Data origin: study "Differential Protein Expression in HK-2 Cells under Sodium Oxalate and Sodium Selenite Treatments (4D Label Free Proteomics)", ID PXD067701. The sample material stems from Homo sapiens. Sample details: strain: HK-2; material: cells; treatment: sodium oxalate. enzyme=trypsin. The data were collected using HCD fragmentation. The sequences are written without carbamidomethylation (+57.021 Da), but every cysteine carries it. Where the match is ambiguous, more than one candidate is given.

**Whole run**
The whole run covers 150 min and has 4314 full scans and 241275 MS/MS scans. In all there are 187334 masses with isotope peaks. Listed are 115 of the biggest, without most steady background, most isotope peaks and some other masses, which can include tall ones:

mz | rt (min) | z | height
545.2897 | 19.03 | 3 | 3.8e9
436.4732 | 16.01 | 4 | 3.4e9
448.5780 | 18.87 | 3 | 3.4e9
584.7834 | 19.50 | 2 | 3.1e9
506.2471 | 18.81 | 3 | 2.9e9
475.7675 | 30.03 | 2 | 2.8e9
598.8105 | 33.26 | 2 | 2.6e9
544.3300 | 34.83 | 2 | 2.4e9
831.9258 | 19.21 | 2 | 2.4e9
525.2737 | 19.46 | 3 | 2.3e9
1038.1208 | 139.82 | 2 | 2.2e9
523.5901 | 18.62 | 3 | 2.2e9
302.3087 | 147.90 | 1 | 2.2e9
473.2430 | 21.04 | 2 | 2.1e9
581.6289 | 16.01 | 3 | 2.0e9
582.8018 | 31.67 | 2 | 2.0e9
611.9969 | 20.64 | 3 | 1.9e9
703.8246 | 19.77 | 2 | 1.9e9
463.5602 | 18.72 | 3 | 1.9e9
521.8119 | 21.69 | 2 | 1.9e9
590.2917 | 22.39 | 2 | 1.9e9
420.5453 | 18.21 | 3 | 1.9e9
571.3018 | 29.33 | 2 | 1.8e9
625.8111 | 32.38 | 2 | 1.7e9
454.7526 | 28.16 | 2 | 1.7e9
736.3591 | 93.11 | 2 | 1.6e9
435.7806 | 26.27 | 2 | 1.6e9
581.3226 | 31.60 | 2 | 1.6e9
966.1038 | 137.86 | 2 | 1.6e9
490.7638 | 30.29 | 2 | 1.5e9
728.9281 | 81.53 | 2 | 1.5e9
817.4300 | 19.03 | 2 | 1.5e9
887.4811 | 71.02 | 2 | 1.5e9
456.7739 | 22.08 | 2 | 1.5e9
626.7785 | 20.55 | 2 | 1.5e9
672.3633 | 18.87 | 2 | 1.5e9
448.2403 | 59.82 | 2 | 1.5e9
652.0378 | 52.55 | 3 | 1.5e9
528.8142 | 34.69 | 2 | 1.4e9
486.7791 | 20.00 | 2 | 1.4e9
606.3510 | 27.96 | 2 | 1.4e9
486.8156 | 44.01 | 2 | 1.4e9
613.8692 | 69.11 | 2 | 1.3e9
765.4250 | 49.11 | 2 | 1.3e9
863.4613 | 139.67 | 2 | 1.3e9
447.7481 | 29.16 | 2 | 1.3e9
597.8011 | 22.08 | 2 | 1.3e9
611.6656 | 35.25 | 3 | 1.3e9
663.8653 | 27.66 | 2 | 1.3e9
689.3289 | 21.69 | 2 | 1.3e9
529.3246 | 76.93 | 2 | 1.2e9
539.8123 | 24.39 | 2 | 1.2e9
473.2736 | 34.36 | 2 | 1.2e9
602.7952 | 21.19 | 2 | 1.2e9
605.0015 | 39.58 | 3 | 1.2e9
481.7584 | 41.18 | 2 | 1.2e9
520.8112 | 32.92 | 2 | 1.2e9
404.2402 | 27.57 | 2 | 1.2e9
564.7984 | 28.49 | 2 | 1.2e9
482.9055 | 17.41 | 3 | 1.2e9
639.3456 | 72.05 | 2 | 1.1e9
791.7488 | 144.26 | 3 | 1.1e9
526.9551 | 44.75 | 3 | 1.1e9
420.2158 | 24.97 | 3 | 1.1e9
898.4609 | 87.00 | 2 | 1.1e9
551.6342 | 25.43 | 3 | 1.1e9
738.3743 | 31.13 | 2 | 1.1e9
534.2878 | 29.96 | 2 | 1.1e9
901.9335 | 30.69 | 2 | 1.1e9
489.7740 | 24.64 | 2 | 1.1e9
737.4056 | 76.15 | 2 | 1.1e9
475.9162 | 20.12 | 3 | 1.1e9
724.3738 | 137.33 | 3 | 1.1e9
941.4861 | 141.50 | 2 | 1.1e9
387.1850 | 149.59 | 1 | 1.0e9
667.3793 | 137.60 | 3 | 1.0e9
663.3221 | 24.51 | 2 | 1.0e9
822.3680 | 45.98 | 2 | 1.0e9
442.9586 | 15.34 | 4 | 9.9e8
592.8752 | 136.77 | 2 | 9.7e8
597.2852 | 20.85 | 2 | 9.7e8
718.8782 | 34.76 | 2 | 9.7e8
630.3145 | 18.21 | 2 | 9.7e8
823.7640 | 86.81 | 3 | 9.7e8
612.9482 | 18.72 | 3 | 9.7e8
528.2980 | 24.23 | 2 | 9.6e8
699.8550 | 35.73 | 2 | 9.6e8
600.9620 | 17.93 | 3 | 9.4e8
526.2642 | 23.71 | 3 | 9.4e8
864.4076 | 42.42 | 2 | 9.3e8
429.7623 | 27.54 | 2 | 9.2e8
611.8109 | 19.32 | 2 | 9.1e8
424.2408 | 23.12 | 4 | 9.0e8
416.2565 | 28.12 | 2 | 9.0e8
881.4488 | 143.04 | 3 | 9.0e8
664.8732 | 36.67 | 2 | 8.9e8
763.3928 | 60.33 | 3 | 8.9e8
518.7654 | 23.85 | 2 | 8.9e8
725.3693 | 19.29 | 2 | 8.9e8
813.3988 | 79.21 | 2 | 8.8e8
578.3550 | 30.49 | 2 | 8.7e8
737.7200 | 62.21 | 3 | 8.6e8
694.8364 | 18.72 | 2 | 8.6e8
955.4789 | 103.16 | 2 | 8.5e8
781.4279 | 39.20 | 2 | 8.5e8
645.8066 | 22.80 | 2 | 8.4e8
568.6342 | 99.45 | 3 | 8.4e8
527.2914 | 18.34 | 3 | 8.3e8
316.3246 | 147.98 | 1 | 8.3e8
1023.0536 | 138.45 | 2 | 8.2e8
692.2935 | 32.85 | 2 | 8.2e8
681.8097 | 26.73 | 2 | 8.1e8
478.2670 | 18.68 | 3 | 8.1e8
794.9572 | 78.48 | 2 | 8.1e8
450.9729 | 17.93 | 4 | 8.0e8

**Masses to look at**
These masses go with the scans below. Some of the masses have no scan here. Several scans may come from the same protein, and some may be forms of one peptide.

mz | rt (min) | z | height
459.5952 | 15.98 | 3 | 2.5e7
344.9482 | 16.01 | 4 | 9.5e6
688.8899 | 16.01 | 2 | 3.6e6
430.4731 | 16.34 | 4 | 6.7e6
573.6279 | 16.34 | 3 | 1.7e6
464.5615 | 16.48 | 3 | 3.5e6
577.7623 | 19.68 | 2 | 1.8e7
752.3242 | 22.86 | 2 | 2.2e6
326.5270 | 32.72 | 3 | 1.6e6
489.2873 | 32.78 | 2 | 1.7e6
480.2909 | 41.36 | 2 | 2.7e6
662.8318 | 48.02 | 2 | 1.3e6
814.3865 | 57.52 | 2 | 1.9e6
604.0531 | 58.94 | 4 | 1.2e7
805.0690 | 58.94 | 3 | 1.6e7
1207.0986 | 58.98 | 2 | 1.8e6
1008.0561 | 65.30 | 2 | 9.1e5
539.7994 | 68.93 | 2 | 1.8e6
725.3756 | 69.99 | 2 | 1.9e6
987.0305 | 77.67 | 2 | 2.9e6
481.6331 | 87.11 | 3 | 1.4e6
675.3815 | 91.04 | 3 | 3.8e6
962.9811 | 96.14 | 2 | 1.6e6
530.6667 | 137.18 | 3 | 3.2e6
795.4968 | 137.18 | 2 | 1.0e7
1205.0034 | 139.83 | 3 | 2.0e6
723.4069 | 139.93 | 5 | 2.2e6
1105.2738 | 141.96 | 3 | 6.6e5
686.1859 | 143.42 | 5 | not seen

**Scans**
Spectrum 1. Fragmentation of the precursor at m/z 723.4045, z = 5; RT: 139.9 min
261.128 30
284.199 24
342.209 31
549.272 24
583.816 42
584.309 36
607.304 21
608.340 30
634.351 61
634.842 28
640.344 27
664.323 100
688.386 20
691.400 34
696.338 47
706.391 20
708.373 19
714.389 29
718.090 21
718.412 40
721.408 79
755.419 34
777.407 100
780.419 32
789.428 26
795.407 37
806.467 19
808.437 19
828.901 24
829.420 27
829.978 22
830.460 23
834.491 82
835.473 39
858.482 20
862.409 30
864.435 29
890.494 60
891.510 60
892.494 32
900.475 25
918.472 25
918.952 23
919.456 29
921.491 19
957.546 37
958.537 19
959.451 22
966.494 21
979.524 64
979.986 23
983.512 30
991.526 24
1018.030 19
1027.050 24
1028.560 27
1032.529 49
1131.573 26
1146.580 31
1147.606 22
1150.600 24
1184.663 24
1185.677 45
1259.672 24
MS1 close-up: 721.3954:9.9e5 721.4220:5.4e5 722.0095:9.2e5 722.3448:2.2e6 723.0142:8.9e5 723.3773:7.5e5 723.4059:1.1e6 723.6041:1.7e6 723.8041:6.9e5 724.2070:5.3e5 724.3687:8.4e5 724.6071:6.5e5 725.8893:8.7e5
Rank 1: HVTVIGGGLMGAGIAQVAAATGHTVVLVDQTEDILAK
Certainty: low, 60%
Competing matches: none found
Protein: Hydroxyacyl-coenzyme A dehydrogenase, mitochondrial (HADH, Q16836), if the peptide is right
Ion assignments: y6 (688.39); y7 (789.43); y9 (1032.53); y10 (1131.57); b8 (721.41); b9 (834.49); b13 (1150.60); y8-17 (900.48); y20-17^2 (1018.03); b18-17^2 (808.44); b23-17^2 (1027.05)

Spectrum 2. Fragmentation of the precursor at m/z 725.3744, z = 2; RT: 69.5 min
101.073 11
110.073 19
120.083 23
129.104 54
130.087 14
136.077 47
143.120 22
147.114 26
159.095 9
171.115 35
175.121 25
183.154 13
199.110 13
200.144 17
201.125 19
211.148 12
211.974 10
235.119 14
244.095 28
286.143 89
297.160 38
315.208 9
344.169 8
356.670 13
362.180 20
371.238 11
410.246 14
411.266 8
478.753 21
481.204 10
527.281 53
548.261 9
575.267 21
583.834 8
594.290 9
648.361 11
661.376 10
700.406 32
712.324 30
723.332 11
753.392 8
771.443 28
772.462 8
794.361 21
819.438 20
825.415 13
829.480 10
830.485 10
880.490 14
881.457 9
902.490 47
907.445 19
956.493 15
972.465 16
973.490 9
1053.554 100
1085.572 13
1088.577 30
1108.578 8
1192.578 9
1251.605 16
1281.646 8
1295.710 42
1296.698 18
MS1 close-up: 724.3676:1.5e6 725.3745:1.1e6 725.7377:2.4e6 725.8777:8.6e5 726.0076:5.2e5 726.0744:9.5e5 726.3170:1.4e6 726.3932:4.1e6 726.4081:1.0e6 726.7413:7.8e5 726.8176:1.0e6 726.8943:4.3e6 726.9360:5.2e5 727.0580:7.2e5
Rank 1: TPYWMAPEVVTR
Certainty: very high, 99%
Competing matches: none found
Protein: Serine/threonine-protein kinase PAK 2 (PAK2, Q13177) (or a close relative)
Ion assignments: y1 (175.12); y6 (700.41); y7 (771.44); y8 (902.49); y9 (1088.58); b2 (199.11); b3 (362.18); b4 (548.26); b3-18 (344.17); a2 (171.12); immonium Y (136.08); immonium W (159.10)

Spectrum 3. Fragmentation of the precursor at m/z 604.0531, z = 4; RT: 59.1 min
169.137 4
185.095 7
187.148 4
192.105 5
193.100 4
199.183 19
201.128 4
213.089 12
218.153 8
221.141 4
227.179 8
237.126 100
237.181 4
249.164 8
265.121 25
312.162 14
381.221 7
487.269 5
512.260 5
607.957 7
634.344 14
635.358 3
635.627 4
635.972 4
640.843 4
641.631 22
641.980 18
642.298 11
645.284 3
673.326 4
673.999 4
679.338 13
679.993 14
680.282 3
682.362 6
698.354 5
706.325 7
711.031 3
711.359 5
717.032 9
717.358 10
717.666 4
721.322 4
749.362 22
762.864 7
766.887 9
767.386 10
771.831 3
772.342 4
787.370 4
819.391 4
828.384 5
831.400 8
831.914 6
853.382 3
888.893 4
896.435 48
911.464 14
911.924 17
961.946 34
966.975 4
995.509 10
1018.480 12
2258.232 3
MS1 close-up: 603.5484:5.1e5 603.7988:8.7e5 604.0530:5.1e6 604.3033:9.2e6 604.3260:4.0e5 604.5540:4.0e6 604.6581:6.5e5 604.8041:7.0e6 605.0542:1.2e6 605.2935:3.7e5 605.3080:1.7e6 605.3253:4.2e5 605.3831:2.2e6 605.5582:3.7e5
Rank 1: TYILTCEHDVLRDDGIMYAK
Certainty: very high, 99%
Competing matches: none found
Protein: Neutral cholesterol ester hydrolase 1 (NCEH1, Q6PIU2)
Ion assignments: y2 (218.15); y3 (381.22); y4 (512.26); y6 (682.36); y11^2 (640.84); y12^2 (698.35); y13^2 (766.89); y14^2 (831.40); y15^3 (607.96); y16^2 (961.95); y16^3 (641.63); y17^3 (679.34); y18^3 (717.03); b2 (265.12); b8 (1018.48); b11^2 (673.33); y2-17 (201.13); a2 (237.13); y13^2 iso1 (767.39)

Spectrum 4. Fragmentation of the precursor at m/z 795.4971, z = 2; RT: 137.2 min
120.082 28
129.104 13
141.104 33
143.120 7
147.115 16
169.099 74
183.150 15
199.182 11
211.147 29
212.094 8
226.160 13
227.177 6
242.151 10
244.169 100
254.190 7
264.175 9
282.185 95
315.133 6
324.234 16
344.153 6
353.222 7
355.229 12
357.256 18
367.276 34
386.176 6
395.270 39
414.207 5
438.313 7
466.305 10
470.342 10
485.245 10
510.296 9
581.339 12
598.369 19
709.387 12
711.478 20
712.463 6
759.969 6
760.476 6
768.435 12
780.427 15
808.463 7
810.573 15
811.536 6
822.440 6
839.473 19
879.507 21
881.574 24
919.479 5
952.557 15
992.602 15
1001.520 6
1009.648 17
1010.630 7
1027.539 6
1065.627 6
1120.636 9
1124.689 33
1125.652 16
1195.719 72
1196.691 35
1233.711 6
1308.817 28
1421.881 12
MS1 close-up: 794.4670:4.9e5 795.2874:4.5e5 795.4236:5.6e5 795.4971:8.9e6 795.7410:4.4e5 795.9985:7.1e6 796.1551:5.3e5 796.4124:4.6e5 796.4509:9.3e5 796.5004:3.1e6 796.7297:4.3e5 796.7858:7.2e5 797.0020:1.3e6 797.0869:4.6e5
Rank 1: APLIADQAVLQLLPK
Certainty: very high, 99%
Competing matches: none found
Protein: Neutral cholesterol ester hydrolase 1 (NCEH1, Q6PIU2)
Ion assignments: y1 (147.12); y2 (244.17); y3 (357.26); y4 (470.34); y6 (711.48); y8 (881.57); y9 (1009.65); y10 (1124.69); y11 (1195.72); y11^2 (598.37); y12 (1308.82); y13 (1421.88); y14^2 (759.97); b2 (169.10); b3 (282.19); b4 (395.27); b5 (466.31); b6 (581.34); b7 (709.39); b8 (780.43); b9 (879.51); b11 (1120.64); b12 (1233.71); y1-18 (129.10); y2-18 (226.16); y9-17 (992.60); b3-18 (264.18); a2 (141.10); a3 (254.19); a4 (367.28); a5 (438.31); internal-PL-28 (183.15); internal-LI-28 (199.18); internal-PL (211.15); internal-LI (227.18); internal-LQ (242.15); internal-ADQ (315.13); internal-PLI (324.23); internal-PLIAD (510.30); y14^2 iso1 (760.48)

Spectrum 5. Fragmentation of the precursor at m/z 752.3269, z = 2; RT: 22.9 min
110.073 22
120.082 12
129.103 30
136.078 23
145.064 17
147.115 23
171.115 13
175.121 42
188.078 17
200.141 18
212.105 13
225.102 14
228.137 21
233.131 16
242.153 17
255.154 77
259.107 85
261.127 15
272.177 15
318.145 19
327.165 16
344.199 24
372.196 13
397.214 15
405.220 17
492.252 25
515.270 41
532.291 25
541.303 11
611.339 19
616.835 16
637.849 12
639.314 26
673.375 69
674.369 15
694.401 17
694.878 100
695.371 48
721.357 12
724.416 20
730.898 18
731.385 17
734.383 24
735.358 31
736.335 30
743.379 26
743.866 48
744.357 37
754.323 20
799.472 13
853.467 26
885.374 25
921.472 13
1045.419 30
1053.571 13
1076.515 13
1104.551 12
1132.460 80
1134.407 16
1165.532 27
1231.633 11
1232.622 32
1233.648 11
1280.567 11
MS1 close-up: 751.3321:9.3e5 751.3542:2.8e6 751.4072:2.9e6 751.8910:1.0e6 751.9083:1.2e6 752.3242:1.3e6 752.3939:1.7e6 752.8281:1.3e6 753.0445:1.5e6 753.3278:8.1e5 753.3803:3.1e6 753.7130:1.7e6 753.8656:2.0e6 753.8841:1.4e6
Rank 1: SGNISCMDFSSNGK
Certainty: very high, 99%
Competing matches: none found
Protein: Transducin beta-like protein 2 (TBL2, Q9Y4P3)
Ion assignments: y1 (147.12); y4 (405.22); y5 (492.25); y6 (639.31); y7 (754.32); y8 (885.37); y9 (1045.42); y10 (1132.46); b2 (145.06); b3 (259.11); b4 (372.20); y1-18 (129.10); y7-18 (736.34); a4 (344.20); immonium F (120.08)

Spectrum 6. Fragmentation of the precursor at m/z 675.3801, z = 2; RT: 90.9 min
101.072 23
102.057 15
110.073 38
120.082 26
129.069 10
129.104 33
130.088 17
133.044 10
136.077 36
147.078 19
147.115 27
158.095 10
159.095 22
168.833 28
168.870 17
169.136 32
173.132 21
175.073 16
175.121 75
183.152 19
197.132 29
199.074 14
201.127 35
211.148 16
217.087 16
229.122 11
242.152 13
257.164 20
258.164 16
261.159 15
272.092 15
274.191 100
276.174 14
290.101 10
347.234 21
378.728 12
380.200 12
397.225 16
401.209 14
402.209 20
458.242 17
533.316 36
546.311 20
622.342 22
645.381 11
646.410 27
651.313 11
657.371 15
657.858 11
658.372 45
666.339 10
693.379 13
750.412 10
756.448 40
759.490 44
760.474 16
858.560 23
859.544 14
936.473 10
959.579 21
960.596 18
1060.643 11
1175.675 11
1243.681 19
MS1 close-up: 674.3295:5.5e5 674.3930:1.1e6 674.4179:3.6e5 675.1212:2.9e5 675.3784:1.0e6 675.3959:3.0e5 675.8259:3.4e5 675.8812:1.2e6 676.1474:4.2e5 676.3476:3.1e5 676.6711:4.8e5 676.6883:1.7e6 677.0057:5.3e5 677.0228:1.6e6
Rank 1: SSDTTVLIWSLK
Certainty: very high, 99%
Competing matches: none found
Protein: Transducin beta-like protein 2 (TBL2, Q9Y4P3)
Ion assignments: y1 (147.12); y3 (347.23); y4 (533.32); y5 (646.41); y6 (759.49); y7 (858.56); y8 (959.58); y9 (1060.64); y10 (1175.68); b2 (175.07); b3 (290.10); y1-18 (129.10); y1-17 (130.09); b3-18 (272.09); a2 (147.08); immonium W (159.10)

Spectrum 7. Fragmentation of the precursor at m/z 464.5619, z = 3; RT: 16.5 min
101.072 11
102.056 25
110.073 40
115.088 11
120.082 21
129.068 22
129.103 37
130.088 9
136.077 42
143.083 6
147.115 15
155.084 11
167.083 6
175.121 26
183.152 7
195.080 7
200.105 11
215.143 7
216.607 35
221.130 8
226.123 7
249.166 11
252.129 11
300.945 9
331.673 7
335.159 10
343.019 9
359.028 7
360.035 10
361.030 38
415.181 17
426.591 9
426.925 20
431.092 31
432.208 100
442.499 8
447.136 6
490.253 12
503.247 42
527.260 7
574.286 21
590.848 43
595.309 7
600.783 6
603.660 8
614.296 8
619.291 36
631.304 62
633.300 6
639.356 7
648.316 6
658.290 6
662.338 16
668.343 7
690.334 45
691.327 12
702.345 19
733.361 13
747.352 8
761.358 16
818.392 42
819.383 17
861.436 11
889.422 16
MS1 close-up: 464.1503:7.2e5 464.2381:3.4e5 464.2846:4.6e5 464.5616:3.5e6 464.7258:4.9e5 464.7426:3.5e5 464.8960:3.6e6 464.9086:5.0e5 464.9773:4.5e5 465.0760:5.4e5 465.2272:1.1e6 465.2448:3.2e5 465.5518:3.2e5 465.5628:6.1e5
Rank 1: GRFEEAAGAAPCR
Certainty: very high, 99%
Competing matches: none found
Protein: Transducin beta-like protein 2 (TBL2, Q9Y4P3)
Ion assignments: y1 (175.12); y2 (335.16); y3 (432.21); y3^2 (216.61); y4 (503.25); y4^2 (252.13); y5 (574.29); y6 (631.30); y7 (702.35); b4 (490.25); b5 (619.29); b6 (690.33); b7 (761.36); b8 (818.39); b9 (889.42); y3-17 (415.18); a6 (662.34); a9 (861.44); internal-AG-28 (101.07); internal-AA-28 (115.09); internal-AG (129.07); internal-AA (143.08); internal-AAG (200.11); immonium E (102.06); immonium F (120.08)

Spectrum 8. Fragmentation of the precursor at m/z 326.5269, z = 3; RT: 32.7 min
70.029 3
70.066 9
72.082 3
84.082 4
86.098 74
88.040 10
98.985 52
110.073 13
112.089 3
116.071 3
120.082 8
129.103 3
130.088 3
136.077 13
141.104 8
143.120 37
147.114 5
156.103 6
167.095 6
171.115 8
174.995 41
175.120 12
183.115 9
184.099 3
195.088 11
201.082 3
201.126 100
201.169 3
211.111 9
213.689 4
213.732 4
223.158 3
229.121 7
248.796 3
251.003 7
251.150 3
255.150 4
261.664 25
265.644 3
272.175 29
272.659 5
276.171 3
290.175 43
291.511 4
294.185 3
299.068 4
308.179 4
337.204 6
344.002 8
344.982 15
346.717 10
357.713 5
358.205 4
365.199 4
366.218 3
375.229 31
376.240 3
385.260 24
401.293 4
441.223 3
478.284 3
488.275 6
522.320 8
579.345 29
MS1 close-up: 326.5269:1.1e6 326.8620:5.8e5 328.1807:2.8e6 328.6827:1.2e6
Rank 1: DLGLGHLPR
Certainty: very high, 99%
Competing matches: none found
Protein: RRP12-like protein (RRP12, Q5JTH9)
Ion assignments: y1 (175.12); y2 (272.18); y3 (385.26); y4 (522.32); y4^2 (261.66); y5 (579.35); y5^2 (290.18); y6^2 (346.72); y7^2 (375.23); b2 (229.12); y2-17 (255.15); b2-18 (211.11); a1 (88.04); a2 (201.13); internal-LG-28 (143.12); internal-GH-28 (167.10); internal-LG (171.12); internal-GH (195.09); internal-GLGH (365.20); immonium P (70.07); immonium L/I (86.10); immonium H (110.07); immonium R-17 (112.09)

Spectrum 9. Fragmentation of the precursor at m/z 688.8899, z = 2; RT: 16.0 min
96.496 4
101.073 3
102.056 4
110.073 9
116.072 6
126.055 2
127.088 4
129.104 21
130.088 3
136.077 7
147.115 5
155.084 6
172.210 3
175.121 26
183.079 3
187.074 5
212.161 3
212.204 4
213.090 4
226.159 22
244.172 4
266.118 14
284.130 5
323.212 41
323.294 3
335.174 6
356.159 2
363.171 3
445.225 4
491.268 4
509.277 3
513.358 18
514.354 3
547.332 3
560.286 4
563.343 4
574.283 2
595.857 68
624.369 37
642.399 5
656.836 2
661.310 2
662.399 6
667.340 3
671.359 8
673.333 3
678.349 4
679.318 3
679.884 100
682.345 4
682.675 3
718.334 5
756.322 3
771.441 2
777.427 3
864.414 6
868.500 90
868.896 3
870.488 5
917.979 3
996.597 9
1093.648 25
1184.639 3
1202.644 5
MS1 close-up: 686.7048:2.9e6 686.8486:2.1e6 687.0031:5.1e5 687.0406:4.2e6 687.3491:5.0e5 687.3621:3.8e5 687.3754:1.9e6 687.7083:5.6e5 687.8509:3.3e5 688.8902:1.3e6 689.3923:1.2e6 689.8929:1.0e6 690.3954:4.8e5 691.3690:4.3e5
Rank 1: EGPPKPEEPLKR
Certainty: very high, 99%
Competing matches: none found
Protein: Neutral cholesterol ester hydrolase 1 (NCEH1, Q6PIU2)
Ion assignments: y1 (175.12); y4 (513.36); y5 (642.40); y6 (771.44); y7 (868.50); y8 (996.60); y9 (1093.65); y9^2 (547.33); y10^2 (595.86); y11^2 (624.37); b2 (187.07); b3 (284.13); b5 (509.28); b8 (864.41); b11 (1202.64); b3-18 (266.12); b4-18 (363.17); b5-18 (491.27); b11-18 (1184.64); a1 (102.06); precursor-18^2 (679.88); internal-GP-28 (127.09); internal-GP (155.08); internal-PK (226.16); internal-PPK (323.21)

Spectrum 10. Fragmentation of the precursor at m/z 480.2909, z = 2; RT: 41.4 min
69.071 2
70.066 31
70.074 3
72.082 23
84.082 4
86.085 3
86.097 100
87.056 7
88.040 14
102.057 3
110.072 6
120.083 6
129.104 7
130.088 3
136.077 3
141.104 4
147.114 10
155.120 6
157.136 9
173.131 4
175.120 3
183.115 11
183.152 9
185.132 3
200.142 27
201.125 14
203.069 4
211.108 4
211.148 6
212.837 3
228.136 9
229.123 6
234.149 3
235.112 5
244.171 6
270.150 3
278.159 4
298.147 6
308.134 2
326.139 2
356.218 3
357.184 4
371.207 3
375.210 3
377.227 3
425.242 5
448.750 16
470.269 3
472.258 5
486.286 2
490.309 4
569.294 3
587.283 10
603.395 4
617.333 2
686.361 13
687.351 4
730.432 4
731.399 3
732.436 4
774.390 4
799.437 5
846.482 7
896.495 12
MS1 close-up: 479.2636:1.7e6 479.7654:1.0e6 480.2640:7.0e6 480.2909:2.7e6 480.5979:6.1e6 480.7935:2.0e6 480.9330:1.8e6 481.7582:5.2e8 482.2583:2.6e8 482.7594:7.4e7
Rank 1: INEILVMK
Certainty: high, 95%
Competing matches: none found
Protein: Serine/threonine-protein kinase PAK 2 (PAK2, Q13177)
Ion assignments: y1 (147.11); y2 (278.16); y3 (377.23); y4 (490.31); y5 (603.40); y6 (732.44); y7 (846.48); b2 (228.14); b3 (357.18); b4 (470.27); y1-18 (129.10); y1-17 (130.09); b2-17 (211.11); a2 (200.14); internal-EIL (356.22); immonium V (72.08); immonium K-17 (84.08); immonium L/I (86.10); immonium N (87.06); immonium E (102.06)

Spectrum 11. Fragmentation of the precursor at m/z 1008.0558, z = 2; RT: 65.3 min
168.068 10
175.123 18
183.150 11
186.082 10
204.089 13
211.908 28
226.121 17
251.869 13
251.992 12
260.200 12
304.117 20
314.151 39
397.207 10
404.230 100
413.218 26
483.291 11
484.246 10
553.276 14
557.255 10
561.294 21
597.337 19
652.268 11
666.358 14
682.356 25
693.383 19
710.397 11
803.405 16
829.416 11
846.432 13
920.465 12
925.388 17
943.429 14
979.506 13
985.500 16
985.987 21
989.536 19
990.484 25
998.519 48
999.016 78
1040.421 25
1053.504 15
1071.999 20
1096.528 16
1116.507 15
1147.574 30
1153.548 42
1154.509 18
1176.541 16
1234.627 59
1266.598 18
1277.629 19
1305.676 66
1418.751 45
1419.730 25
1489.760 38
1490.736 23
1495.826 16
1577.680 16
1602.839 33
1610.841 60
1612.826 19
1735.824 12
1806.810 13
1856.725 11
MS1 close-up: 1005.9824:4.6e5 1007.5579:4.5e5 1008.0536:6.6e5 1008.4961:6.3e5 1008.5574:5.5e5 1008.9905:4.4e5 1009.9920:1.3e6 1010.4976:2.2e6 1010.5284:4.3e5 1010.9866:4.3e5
Rank 1: NAQVLALASGSSIHLYNTR
Certainty: very high, 99%
Competing matches: none found
Protein: Transducin beta-like protein 2 (TBL2, Q9Y4P3)
Ion assignments: y4 (553.28); y5 (666.36); y6 (803.41); y10 (1147.57); y11 (1234.63); y12 (1305.68); y13 (1418.75); y14 (1489.76); y15 (1602.84); b3 (314.15); b4 (413.22); b6 (597.34); b7-17 (693.38); precursor-18^2 (999.02)

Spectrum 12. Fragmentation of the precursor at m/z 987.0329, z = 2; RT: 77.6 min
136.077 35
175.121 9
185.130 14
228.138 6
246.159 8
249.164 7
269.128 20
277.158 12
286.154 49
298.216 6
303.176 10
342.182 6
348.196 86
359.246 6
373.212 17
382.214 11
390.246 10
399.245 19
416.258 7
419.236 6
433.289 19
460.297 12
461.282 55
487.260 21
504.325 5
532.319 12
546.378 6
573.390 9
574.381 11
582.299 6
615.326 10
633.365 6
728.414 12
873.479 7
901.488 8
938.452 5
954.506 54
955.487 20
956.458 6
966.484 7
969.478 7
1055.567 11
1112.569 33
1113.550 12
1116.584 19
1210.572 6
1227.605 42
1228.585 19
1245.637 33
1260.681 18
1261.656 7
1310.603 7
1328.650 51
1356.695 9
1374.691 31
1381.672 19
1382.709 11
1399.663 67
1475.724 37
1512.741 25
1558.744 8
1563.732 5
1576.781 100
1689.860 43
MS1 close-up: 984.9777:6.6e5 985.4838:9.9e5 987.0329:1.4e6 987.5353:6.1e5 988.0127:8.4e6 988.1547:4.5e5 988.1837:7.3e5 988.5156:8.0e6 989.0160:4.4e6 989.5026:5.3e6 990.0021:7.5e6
Rank 1: ALYLIATN(+0.98)GTPELQNPEK
Certainty: very high, 99%
Competing matches: none found
Protein: Serine/threonine-protein kinase PAK 2 (PAK2, Q13177) (or a close relative)
Ion assignments: y3 (373.21); y4 (487.26); y5 (615.33); y6 (728.41); y8 (954.51); y9 (1055.57); y10 (1112.57); y11 (1227.61); y12 (1328.65); y13 (1399.66); y14 (1512.74); b2 (185.13); b3 (348.20); b4 (461.28); b11 (1116.58); b12 (1245.64); y11-17 (1210.57); y12-18 (1310.60); y13-18 (1381.67); b9-17 (901.49); a4 (433.29); internal-LY-28 (249.16); internal-LY (277.16); internal-LIA (298.22); internal-LYL (390.25); immonium Y (136.08)

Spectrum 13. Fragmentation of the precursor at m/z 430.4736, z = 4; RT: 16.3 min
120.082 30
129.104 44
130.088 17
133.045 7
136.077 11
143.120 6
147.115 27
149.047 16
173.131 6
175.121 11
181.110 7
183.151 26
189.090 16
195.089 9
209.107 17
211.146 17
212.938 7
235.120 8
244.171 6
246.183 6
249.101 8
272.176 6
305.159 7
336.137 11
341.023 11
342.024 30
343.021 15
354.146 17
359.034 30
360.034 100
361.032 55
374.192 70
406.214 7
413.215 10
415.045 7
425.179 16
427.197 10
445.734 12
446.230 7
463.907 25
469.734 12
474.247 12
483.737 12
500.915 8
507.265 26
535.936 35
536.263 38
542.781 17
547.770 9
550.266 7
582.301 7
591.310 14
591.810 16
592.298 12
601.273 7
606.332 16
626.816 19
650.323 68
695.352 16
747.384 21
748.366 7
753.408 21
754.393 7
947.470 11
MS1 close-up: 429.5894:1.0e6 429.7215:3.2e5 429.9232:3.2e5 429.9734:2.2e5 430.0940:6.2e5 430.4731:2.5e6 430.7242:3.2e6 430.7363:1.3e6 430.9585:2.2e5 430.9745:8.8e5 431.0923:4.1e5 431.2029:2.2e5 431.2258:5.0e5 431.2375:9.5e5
Rank 1: ISEHAPHGHFVTCVK
Certainty: very high, 99%
Competing matches: none found
Protein: Protocadherin Fat 1 (FAT1, Q14517)
Ion assignments: y1 (147.12); y2 (246.18); y3 (406.21); y4 (507.27); y5 (606.33); y6 (753.41); y7^2 (445.73); y8 (947.47); y8^2 (474.25); y9^2 (542.78); y10^2 (591.31); y11^2 (626.82); y12^2 (695.35); y12^3 (463.91); y14^3 (535.94); b9^2 (483.74); y1-18 (129.10); y1-17 (130.09); y10-18^2 (582.30); a2 (173.13); internal-SEH (354.15); internal-SEHA (425.18); immonium F (120.08); immonium C(cam) (133.05); y10^2 iso1 (591.81)

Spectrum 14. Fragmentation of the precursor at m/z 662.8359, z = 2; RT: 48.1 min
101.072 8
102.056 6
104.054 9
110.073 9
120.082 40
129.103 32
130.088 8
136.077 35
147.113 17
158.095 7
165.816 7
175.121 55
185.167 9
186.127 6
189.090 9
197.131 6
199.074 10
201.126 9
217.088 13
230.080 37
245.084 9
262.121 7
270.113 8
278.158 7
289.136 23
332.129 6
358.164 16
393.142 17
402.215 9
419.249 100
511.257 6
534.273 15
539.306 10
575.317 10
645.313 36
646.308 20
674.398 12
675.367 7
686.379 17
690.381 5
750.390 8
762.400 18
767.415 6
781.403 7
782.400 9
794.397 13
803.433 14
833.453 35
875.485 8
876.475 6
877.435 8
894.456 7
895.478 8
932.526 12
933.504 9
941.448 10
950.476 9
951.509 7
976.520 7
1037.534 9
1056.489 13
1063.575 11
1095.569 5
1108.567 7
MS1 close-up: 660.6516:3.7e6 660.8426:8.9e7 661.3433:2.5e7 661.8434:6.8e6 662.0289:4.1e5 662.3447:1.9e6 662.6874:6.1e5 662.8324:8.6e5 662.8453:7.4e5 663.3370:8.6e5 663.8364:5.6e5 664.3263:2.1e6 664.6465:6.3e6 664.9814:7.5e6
Rank 1: DNYVFFGGHIR
Certainty: very high, 99%
Competing matches: none found
Protein: Protocadherin Fat 1 (FAT1, Q14517)
Ion assignments: y1 (175.12); y5 (539.31); y6 (686.38); y7 (833.45); y8 (932.53); y9 (1095.57); b2 (230.08); b3 (393.14); y1-17 (158.10); internal-FGG (262.12); immonium H (110.07); immonium F (120.08); immonium Y (136.08)

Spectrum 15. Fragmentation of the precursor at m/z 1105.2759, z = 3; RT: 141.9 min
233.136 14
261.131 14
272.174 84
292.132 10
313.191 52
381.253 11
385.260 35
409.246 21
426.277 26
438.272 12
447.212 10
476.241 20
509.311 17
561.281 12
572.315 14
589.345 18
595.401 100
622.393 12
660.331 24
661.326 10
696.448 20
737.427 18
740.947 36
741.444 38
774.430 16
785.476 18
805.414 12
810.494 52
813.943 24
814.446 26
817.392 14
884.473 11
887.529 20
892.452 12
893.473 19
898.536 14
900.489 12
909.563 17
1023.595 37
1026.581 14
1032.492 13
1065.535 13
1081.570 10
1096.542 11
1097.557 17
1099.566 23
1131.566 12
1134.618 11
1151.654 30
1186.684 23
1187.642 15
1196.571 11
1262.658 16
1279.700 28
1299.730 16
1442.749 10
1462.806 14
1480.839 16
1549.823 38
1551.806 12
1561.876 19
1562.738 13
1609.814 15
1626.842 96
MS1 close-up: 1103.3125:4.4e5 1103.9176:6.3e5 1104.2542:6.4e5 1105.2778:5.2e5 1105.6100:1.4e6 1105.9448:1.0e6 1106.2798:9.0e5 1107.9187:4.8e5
Rank 1: QALIYPVLQALDFNTPSYQQNVNTPILPR
Certainty: very high, 99%
Competing matches: none found
Protein: Neutral cholesterol ester hydrolase 1 (NCEH1, Q6PIU2)
Ion assignments: y2 (272.17); y3 (385.26); y5 (595.40); y6 (696.45); y7 (810.49); y8 (909.56); y9 (1023.60); y10 (1151.65); y11 (1279.70); y14 (1626.84); y14^2 (813.94); b3 (313.19); b4 (426.28); b5 (589.35); b7 (785.48); b8 (898.54); y10-17 (1134.62); y14-17 (1609.81); y14-17^2 (805.41); b4-17 (409.25); b5-17 (572.32); precursor-17^3 (1099.57); internal-YQ (292.13); internal-PVLQA (509.31); y14^2 iso1 (814.45)

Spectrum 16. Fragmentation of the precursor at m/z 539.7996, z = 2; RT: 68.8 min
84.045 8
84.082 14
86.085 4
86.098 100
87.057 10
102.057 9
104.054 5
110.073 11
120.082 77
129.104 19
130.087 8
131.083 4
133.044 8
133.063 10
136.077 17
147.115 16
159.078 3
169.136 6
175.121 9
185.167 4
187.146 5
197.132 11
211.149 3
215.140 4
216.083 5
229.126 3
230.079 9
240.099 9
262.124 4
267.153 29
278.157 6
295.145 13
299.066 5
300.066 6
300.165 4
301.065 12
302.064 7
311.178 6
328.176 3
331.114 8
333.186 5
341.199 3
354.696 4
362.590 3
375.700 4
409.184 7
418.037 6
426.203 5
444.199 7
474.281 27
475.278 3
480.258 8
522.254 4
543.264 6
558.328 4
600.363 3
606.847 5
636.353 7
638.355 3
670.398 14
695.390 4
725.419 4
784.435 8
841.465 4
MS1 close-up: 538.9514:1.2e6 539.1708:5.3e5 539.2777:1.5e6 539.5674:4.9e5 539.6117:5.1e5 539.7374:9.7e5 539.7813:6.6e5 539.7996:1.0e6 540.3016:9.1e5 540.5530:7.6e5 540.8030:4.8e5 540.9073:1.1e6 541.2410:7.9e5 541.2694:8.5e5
Rank 1: FFNPVPVMK
Certainty: high, 95%
Competing matches: none found
Protein: Hydroxyacyl-coenzyme A dehydrogenase, mitochondrial (HADH, Q16836)
Ion assignments: y1 (147.12); y2 (278.16); y4 (474.28); y6 (670.40); y7 (784.44); b2 (295.15); b3 (409.18); y1-18 (129.10); y1-17 (130.09); y4-17^2 (229.13); a2 (267.15); immonium K-17 (84.08); immonium N (87.06); immonium M (104.05); immonium F (120.08)

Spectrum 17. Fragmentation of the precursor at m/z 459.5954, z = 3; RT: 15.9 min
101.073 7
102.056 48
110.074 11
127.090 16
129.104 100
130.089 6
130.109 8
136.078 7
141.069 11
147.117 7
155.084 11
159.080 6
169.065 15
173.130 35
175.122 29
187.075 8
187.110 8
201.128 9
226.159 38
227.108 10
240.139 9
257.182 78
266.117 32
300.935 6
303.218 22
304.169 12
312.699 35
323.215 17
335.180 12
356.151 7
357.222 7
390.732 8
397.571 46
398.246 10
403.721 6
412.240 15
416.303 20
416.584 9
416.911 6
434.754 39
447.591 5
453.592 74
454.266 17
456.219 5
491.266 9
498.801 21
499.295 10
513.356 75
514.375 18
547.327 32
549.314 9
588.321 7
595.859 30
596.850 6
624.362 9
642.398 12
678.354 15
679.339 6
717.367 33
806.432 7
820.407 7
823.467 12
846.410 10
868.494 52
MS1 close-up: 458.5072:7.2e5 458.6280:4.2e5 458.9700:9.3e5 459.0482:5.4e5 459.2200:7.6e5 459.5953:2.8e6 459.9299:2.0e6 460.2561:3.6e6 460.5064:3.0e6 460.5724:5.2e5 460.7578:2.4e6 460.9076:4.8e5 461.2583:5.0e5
The same neutral mass as scan 9, in a different charge state and at about the same time. The peaks in common include scan 9's b2, y1, y4, y5, y7, y9^2, y10^2 and y11^2.
Rank 1: EGPPKPEEPLKR
Certainty: very high, 99%
Competing matches: none found
Protein: Neutral cholesterol ester hydrolase 1 (NCEH1, Q6PIU2)
Ion assignments: y1 (175.12); y2 (303.22); y3 (416.30); y4 (513.36); y4^2 (257.18); y5 (642.40); y7 (868.49); y7^2 (434.75); y8^2 (498.80); y9^2 (547.33); y10^2 (595.86); y10^3 (397.57); y11^2 (624.36); b2 (187.08); y5-18^2 (312.70); b2-18 (169.07); b3-18 (266.12); b5-18 (491.27); b6-18 (588.32); b7-18 (717.37); b8-18 (846.41); a1 (102.06); a2 (159.08); precursor-18^3 (453.59); internal-GP-28 (127.09); internal-GP (155.08); internal-PK (226.16); internal-PEE (356.15); internal-PPKPEE (678.35)

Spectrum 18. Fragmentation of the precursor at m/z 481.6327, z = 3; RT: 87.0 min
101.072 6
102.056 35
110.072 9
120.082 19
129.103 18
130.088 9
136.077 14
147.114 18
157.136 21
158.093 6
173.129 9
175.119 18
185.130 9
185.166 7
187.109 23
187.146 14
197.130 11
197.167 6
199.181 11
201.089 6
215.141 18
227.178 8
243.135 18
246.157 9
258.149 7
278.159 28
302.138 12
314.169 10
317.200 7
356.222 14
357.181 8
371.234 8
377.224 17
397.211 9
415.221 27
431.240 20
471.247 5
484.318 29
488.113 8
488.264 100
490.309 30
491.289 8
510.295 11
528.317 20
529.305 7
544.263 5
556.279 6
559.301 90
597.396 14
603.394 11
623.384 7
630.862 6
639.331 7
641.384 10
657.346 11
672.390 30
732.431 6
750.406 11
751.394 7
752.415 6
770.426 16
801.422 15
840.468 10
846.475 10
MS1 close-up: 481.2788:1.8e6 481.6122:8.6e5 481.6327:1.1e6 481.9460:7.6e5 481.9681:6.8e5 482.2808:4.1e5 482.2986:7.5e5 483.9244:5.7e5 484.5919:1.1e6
Compared with scan 10, the neutral mass is about 483.31 Da heavier. Recurring here: that scan's y1, y2, y3, y4, y5, y6 and y7.
Rank 1: KELIINEILVMK
Certainty: very high, 99%
Competing matches: none found
Protein: Serine/threonine-protein kinase PAK 2 (PAK2, Q13177)
Ion assignments: y1 (147.11); y2 (278.16); y3 (377.22); y4 (490.31); y5 (603.39); y6 (732.43); y7 (846.48); b2 (258.15); b3 (371.23); b4 (484.32); b5 (597.40); b6^2 (356.22); b7 (840.47); y1-18 (129.10); y1-17 (130.09); y7-17^2 (415.22); y9-17^2 (528.32); internal-INE (357.18); immonium E (102.06)

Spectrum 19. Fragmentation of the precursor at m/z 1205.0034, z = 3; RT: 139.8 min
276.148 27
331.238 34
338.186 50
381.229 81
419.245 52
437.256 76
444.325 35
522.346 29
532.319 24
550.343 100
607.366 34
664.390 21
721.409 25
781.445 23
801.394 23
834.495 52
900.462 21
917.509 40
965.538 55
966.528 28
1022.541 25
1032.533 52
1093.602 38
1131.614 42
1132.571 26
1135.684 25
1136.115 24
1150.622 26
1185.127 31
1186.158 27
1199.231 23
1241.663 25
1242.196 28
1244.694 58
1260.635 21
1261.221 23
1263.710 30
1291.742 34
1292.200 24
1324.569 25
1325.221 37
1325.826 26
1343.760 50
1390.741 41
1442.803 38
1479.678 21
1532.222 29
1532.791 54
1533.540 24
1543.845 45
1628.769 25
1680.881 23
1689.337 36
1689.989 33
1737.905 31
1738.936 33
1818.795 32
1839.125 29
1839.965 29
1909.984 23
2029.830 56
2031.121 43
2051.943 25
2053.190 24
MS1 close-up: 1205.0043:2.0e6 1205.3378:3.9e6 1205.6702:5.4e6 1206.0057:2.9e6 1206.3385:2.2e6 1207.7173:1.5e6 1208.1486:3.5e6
Rank 1: HVTVIGGGLMGAGIAQVAAATGHTVVLVDQTEDILAK
Certainty: very high, 99%
Competing matches: none found
Protein: Hydroxyacyl-coenzyme A dehydrogenase, mitochondrial (HADH, Q16836)
Ion assignments: y3 (331.24); y4 (444.33); y8 (917.51); y9 (1032.53); y11 (1244.69); y12 (1343.76); b3 (338.19); b4 (437.26); b5 (550.34); b6 (607.37); b7 (664.39); b8 (721.41); b9 (834.50); b10 (965.54); b12 (1093.60); b13 (1150.62); b14 (1263.71); b17^2 (781.45); y22-17^2 (1131.61); b4-18 (419.25); b17-18 (1543.85); a5 (522.35)

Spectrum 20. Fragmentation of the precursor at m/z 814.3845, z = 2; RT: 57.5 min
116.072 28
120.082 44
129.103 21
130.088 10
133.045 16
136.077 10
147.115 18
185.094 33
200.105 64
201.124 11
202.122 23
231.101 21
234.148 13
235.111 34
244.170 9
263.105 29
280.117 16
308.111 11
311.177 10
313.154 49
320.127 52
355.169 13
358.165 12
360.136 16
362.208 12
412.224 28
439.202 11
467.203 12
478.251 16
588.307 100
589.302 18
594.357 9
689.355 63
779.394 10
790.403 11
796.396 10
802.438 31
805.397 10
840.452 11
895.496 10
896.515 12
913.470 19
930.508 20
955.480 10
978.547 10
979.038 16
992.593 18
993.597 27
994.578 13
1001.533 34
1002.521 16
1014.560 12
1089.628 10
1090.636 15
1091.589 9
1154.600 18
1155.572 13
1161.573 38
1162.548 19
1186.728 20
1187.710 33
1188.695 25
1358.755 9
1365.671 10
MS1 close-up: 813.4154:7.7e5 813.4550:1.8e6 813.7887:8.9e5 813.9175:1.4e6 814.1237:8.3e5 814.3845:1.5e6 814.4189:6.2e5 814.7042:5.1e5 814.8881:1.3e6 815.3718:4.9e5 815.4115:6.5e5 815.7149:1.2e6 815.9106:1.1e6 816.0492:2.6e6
Rank 1: DFGFCAQITPEQSK
Certainty: very high, 99%
Competing matches: none found
Protein: Serine/threonine-protein kinase PAK 2 (PAK2, Q13177) (or a close relative)
Ion assignments: y1 (147.12); y2 (234.15); y3 (362.21); y5 (588.31); y6 (689.36); y7 (802.44); y8 (930.51); y9 (1001.53); y10 (1161.57); y12 (1365.67); b2 (263.11); b3 (320.13); b4 (467.20); y1-18 (129.10); y1-17 (130.09); y8-17 (913.47); a2 (235.11); a4 (439.20); internal-CAQ (360.14); immonium F (120.08); immonium C(cam) (133.05)

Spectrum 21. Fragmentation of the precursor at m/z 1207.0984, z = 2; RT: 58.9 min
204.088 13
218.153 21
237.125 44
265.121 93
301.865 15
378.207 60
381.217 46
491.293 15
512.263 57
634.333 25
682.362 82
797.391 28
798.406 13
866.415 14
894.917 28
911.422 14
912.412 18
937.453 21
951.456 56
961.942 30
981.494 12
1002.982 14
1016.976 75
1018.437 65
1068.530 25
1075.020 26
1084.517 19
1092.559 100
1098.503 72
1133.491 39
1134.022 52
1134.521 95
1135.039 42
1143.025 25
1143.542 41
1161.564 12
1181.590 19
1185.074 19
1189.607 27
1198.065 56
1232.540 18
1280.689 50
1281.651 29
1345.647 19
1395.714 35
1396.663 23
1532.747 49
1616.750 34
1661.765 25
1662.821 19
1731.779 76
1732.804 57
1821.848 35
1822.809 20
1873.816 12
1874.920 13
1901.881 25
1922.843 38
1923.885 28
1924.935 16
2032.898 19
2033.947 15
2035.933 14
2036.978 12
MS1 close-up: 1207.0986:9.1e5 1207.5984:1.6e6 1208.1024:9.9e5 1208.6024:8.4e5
The same neutral mass as scan 3, in a different charge state and at about the same time. Recurring here: that scan's b2, y2, y3, y4, y6 and y16^2.
Rank 1: TYILTCEHDVLRDDGIMYAK
Certainty: very high, 99%
Competing matches: none found
Protein: Neutral cholesterol ester hydrolase 1 (NCEH1, Q6PIU2)
Ion assignments: y2 (218.15); y3 (381.22); y4 (512.26); y6 (682.36); y7 (797.39); y8 (912.41); y9 (1068.53); y10 (1181.59); y11 (1280.69); y12 (1395.71); y13 (1532.75); y14 (1661.77); y15 (1821.85); y15^2 (911.42); y16 (1922.84); y16^2 (961.94); y17 (2035.93); y18^2 (1075.02); b2 (265.12); b3 (378.21); b4 (491.29); b9 (1133.49); b10 (1232.54); b11 (1345.65); b13 (1616.75); b14 (1731.78); b14^2 (866.42); b15^2 (894.92); b16 (1901.88); b16^2 (951.46); b17^2 (1016.98); b18^2 (1098.50); b19^2 (1134.02); a2 (237.13); precursor-18^2 (1198.07); b19^2 iso1 (1134.52)

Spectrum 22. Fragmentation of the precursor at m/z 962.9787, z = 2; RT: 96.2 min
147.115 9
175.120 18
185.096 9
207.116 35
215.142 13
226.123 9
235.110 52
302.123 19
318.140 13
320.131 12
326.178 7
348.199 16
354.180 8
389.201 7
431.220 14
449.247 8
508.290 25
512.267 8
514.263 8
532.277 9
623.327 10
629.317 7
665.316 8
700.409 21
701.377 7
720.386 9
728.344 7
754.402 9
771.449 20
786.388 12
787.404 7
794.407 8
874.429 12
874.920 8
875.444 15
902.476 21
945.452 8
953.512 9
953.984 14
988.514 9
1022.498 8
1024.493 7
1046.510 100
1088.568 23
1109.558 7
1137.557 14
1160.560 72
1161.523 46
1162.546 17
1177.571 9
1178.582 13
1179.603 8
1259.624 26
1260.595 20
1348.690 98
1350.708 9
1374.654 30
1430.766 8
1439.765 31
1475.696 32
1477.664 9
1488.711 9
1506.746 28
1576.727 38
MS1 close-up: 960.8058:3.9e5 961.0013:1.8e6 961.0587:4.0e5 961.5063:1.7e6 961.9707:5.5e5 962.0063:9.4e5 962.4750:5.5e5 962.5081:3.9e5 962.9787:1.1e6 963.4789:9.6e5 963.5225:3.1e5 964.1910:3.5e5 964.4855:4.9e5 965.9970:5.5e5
Against scan 2, this peptide measures about 475.21 Da heavier. Recurring here: that scan's y1, y6, y7, y8 and y9.
Rank 1: STMVGTPYWMAPEVVTR
Certainty: high, 95%
Competing matches: none found
Protein: Serine/threonine-protein kinase PAK 2 (PAK2, Q13177) (or a close relative)
Ion assignments: y1 (175.12); y6 (700.41); y7 (771.45); y8 (902.48); y9 (1088.57); y11 (1348.69); y13 (1506.75); b3 (320.13); y7-17 (754.40); y14-18^2 (794.41); b3-18 (302.12); precursor-18^2 (953.98)
Probable second peptide in the scan: SFITTDVNPYYDSFVR (2+, m/z 962.46): b2 (235.11); b4 (449.25); y4 (508.29); y6 (786.39); y8 (1046.51); y10 (1259.62); y11 (1374.65); y12 (1475.70)

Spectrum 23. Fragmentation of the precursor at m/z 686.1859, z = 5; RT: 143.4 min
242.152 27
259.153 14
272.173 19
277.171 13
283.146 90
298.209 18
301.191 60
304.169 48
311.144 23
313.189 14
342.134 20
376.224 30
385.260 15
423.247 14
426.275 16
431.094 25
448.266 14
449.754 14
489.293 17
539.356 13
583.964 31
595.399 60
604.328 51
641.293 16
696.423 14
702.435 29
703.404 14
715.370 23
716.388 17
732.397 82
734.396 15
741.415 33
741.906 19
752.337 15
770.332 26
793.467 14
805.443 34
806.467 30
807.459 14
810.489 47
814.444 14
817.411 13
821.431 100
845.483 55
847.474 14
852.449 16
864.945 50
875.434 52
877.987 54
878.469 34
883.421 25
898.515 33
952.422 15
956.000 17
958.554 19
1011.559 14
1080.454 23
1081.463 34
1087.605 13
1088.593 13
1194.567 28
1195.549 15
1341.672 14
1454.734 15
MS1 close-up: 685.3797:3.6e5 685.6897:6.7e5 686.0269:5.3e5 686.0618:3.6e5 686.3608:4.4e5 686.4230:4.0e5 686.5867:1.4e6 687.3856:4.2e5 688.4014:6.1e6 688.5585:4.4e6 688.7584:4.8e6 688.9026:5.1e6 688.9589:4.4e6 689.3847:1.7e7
Relative to scan 15, the neutral mass is about 113.09 Da heavier. The peaks in common include scan 15's y2, y3, y5 and y7. Moved by the same mass: that scan's b3 to 426.28 (b4 here), b4 to 539.36 (b5 here).
Rank 1: LQALIYPVLQALDFNTPSYQQNVNTPILPR
Certainty: high, 90%
Competing matches: none found
Protein: Neutral cholesterol ester hydrolase 1 (NCEH1, Q6PIU2)
Ion assignments: y2 (272.17); y3 (385.26); y5 (595.40); y7 (810.49); b2 (242.15); b3 (313.19); b4 (426.28); b5 (539.36); y7-17 (793.47)

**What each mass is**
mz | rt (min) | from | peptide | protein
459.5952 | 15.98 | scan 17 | EGPPKPEEPLKR | NCEH1
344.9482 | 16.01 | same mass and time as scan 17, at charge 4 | EGPPKPEEPLKR | NCEH1
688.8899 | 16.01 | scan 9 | EGPPKPEEPLKR | NCEH1
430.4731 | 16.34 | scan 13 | ISEHAPHGHFVTCVK | FAT1
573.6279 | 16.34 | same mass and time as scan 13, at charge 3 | ISEHAPHGHFVTCVK | FAT1
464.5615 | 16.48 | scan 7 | GRFEEAAGAAPCR | TBL2
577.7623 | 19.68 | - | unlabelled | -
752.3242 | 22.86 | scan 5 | SGNISCMDFSSNGK | TBL2
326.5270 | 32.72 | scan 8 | DLGLGHLPR | RRP12
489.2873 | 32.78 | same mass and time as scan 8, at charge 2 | DLGLGHLPR | RRP12
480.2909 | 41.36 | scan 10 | INEILVMK | PAK2
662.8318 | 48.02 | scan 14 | DNYVFFGGHIR | FAT1
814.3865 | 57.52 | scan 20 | DFGFCAQITPEQSK | PAK2 (or a close relative)
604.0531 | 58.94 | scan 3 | TYILTCEHDVLRDDGIMYAK | NCEH1
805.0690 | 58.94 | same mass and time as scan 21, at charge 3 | TYILTCEHDVLRDDGIMYAK | NCEH1
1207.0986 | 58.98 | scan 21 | TYILTCEHDVLRDDGIMYAK | NCEH1
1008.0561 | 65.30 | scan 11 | NAQVLALASGSSIHLYNTR | TBL2
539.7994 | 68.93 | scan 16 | FFNPVPVMK | HADH
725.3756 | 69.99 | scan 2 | TPYWMAPEVVTR | PAK2 (or a close relative)
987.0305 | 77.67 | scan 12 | ALYLIATN(+0.98)GTPELQNPEK | PAK2 (or a close relative)
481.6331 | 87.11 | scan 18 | KELIINEILVMK | PAK2
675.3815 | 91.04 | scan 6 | SSDTTVLIWSLK | TBL2
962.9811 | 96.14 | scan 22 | STMVGTPYWMAPEVVTR | PAK2 (or a close relative)
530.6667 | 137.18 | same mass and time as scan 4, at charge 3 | APLIADQAVLQLLPK | NCEH1
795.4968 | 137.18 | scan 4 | APLIADQAVLQLLPK | NCEH1
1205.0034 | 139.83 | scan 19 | HVTVIGGGLMGAGIAQVAAATGHTVVLVDQTEDILAK | HADH
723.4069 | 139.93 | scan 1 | HVTVIGGGLMGAGIAQVAAATGHTVVLVDQTEDILAK (uncertain) | HADH, if the peptide is right
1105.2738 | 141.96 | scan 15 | QALIYPVLQALDFNTPSYQQNVNTPILPR | NCEH1
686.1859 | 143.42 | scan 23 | LQALIYPVLQALDFNTPSYQQNVNTPILPR | NCEH1

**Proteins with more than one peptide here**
- Scans 2, 10, 12, 18, 20 and 22: 6 peptides of Serine/threonine-protein kinase PAK 2 (PAK2, Q13177). These scans cover residues 288-299, 386-399, 401-417 and 451-468 of its 524 residues. 4 of the peptides could also come from a close relative.
- Scans 3, 4, 9, 15, 17, 21 and 23: 5 peptides of Neutral cholesterol ester hydrolase 1 (NCEH1, Q6PIU2). These scans cover residues 96-107, 216-245 and 325-359 of its 408 residues.
- Scans 5, 6, 7 and 11: 4 peptides of Transducin beta-like protein 2 (TBL2, Q9Y4P3). These scans cover residues 90-103, 207-218, 324-336 and 342-360 of its 447 residues.
- Scans 13 and 14: 2 peptides of Protocadherin Fat 1 (FAT1, Q14517). These scans cover residues 2399-2413 and 3947-3957 of its 4588 residues.
- Scans 16 and 19: 2 peptides of Hydroxyacyl-coenzyme A dehydrogenase, mitochondrial (HADH, Q16836). These scans cover residues 29-65 and 171-179 of its 314 residues. Scan 1 may belong here too.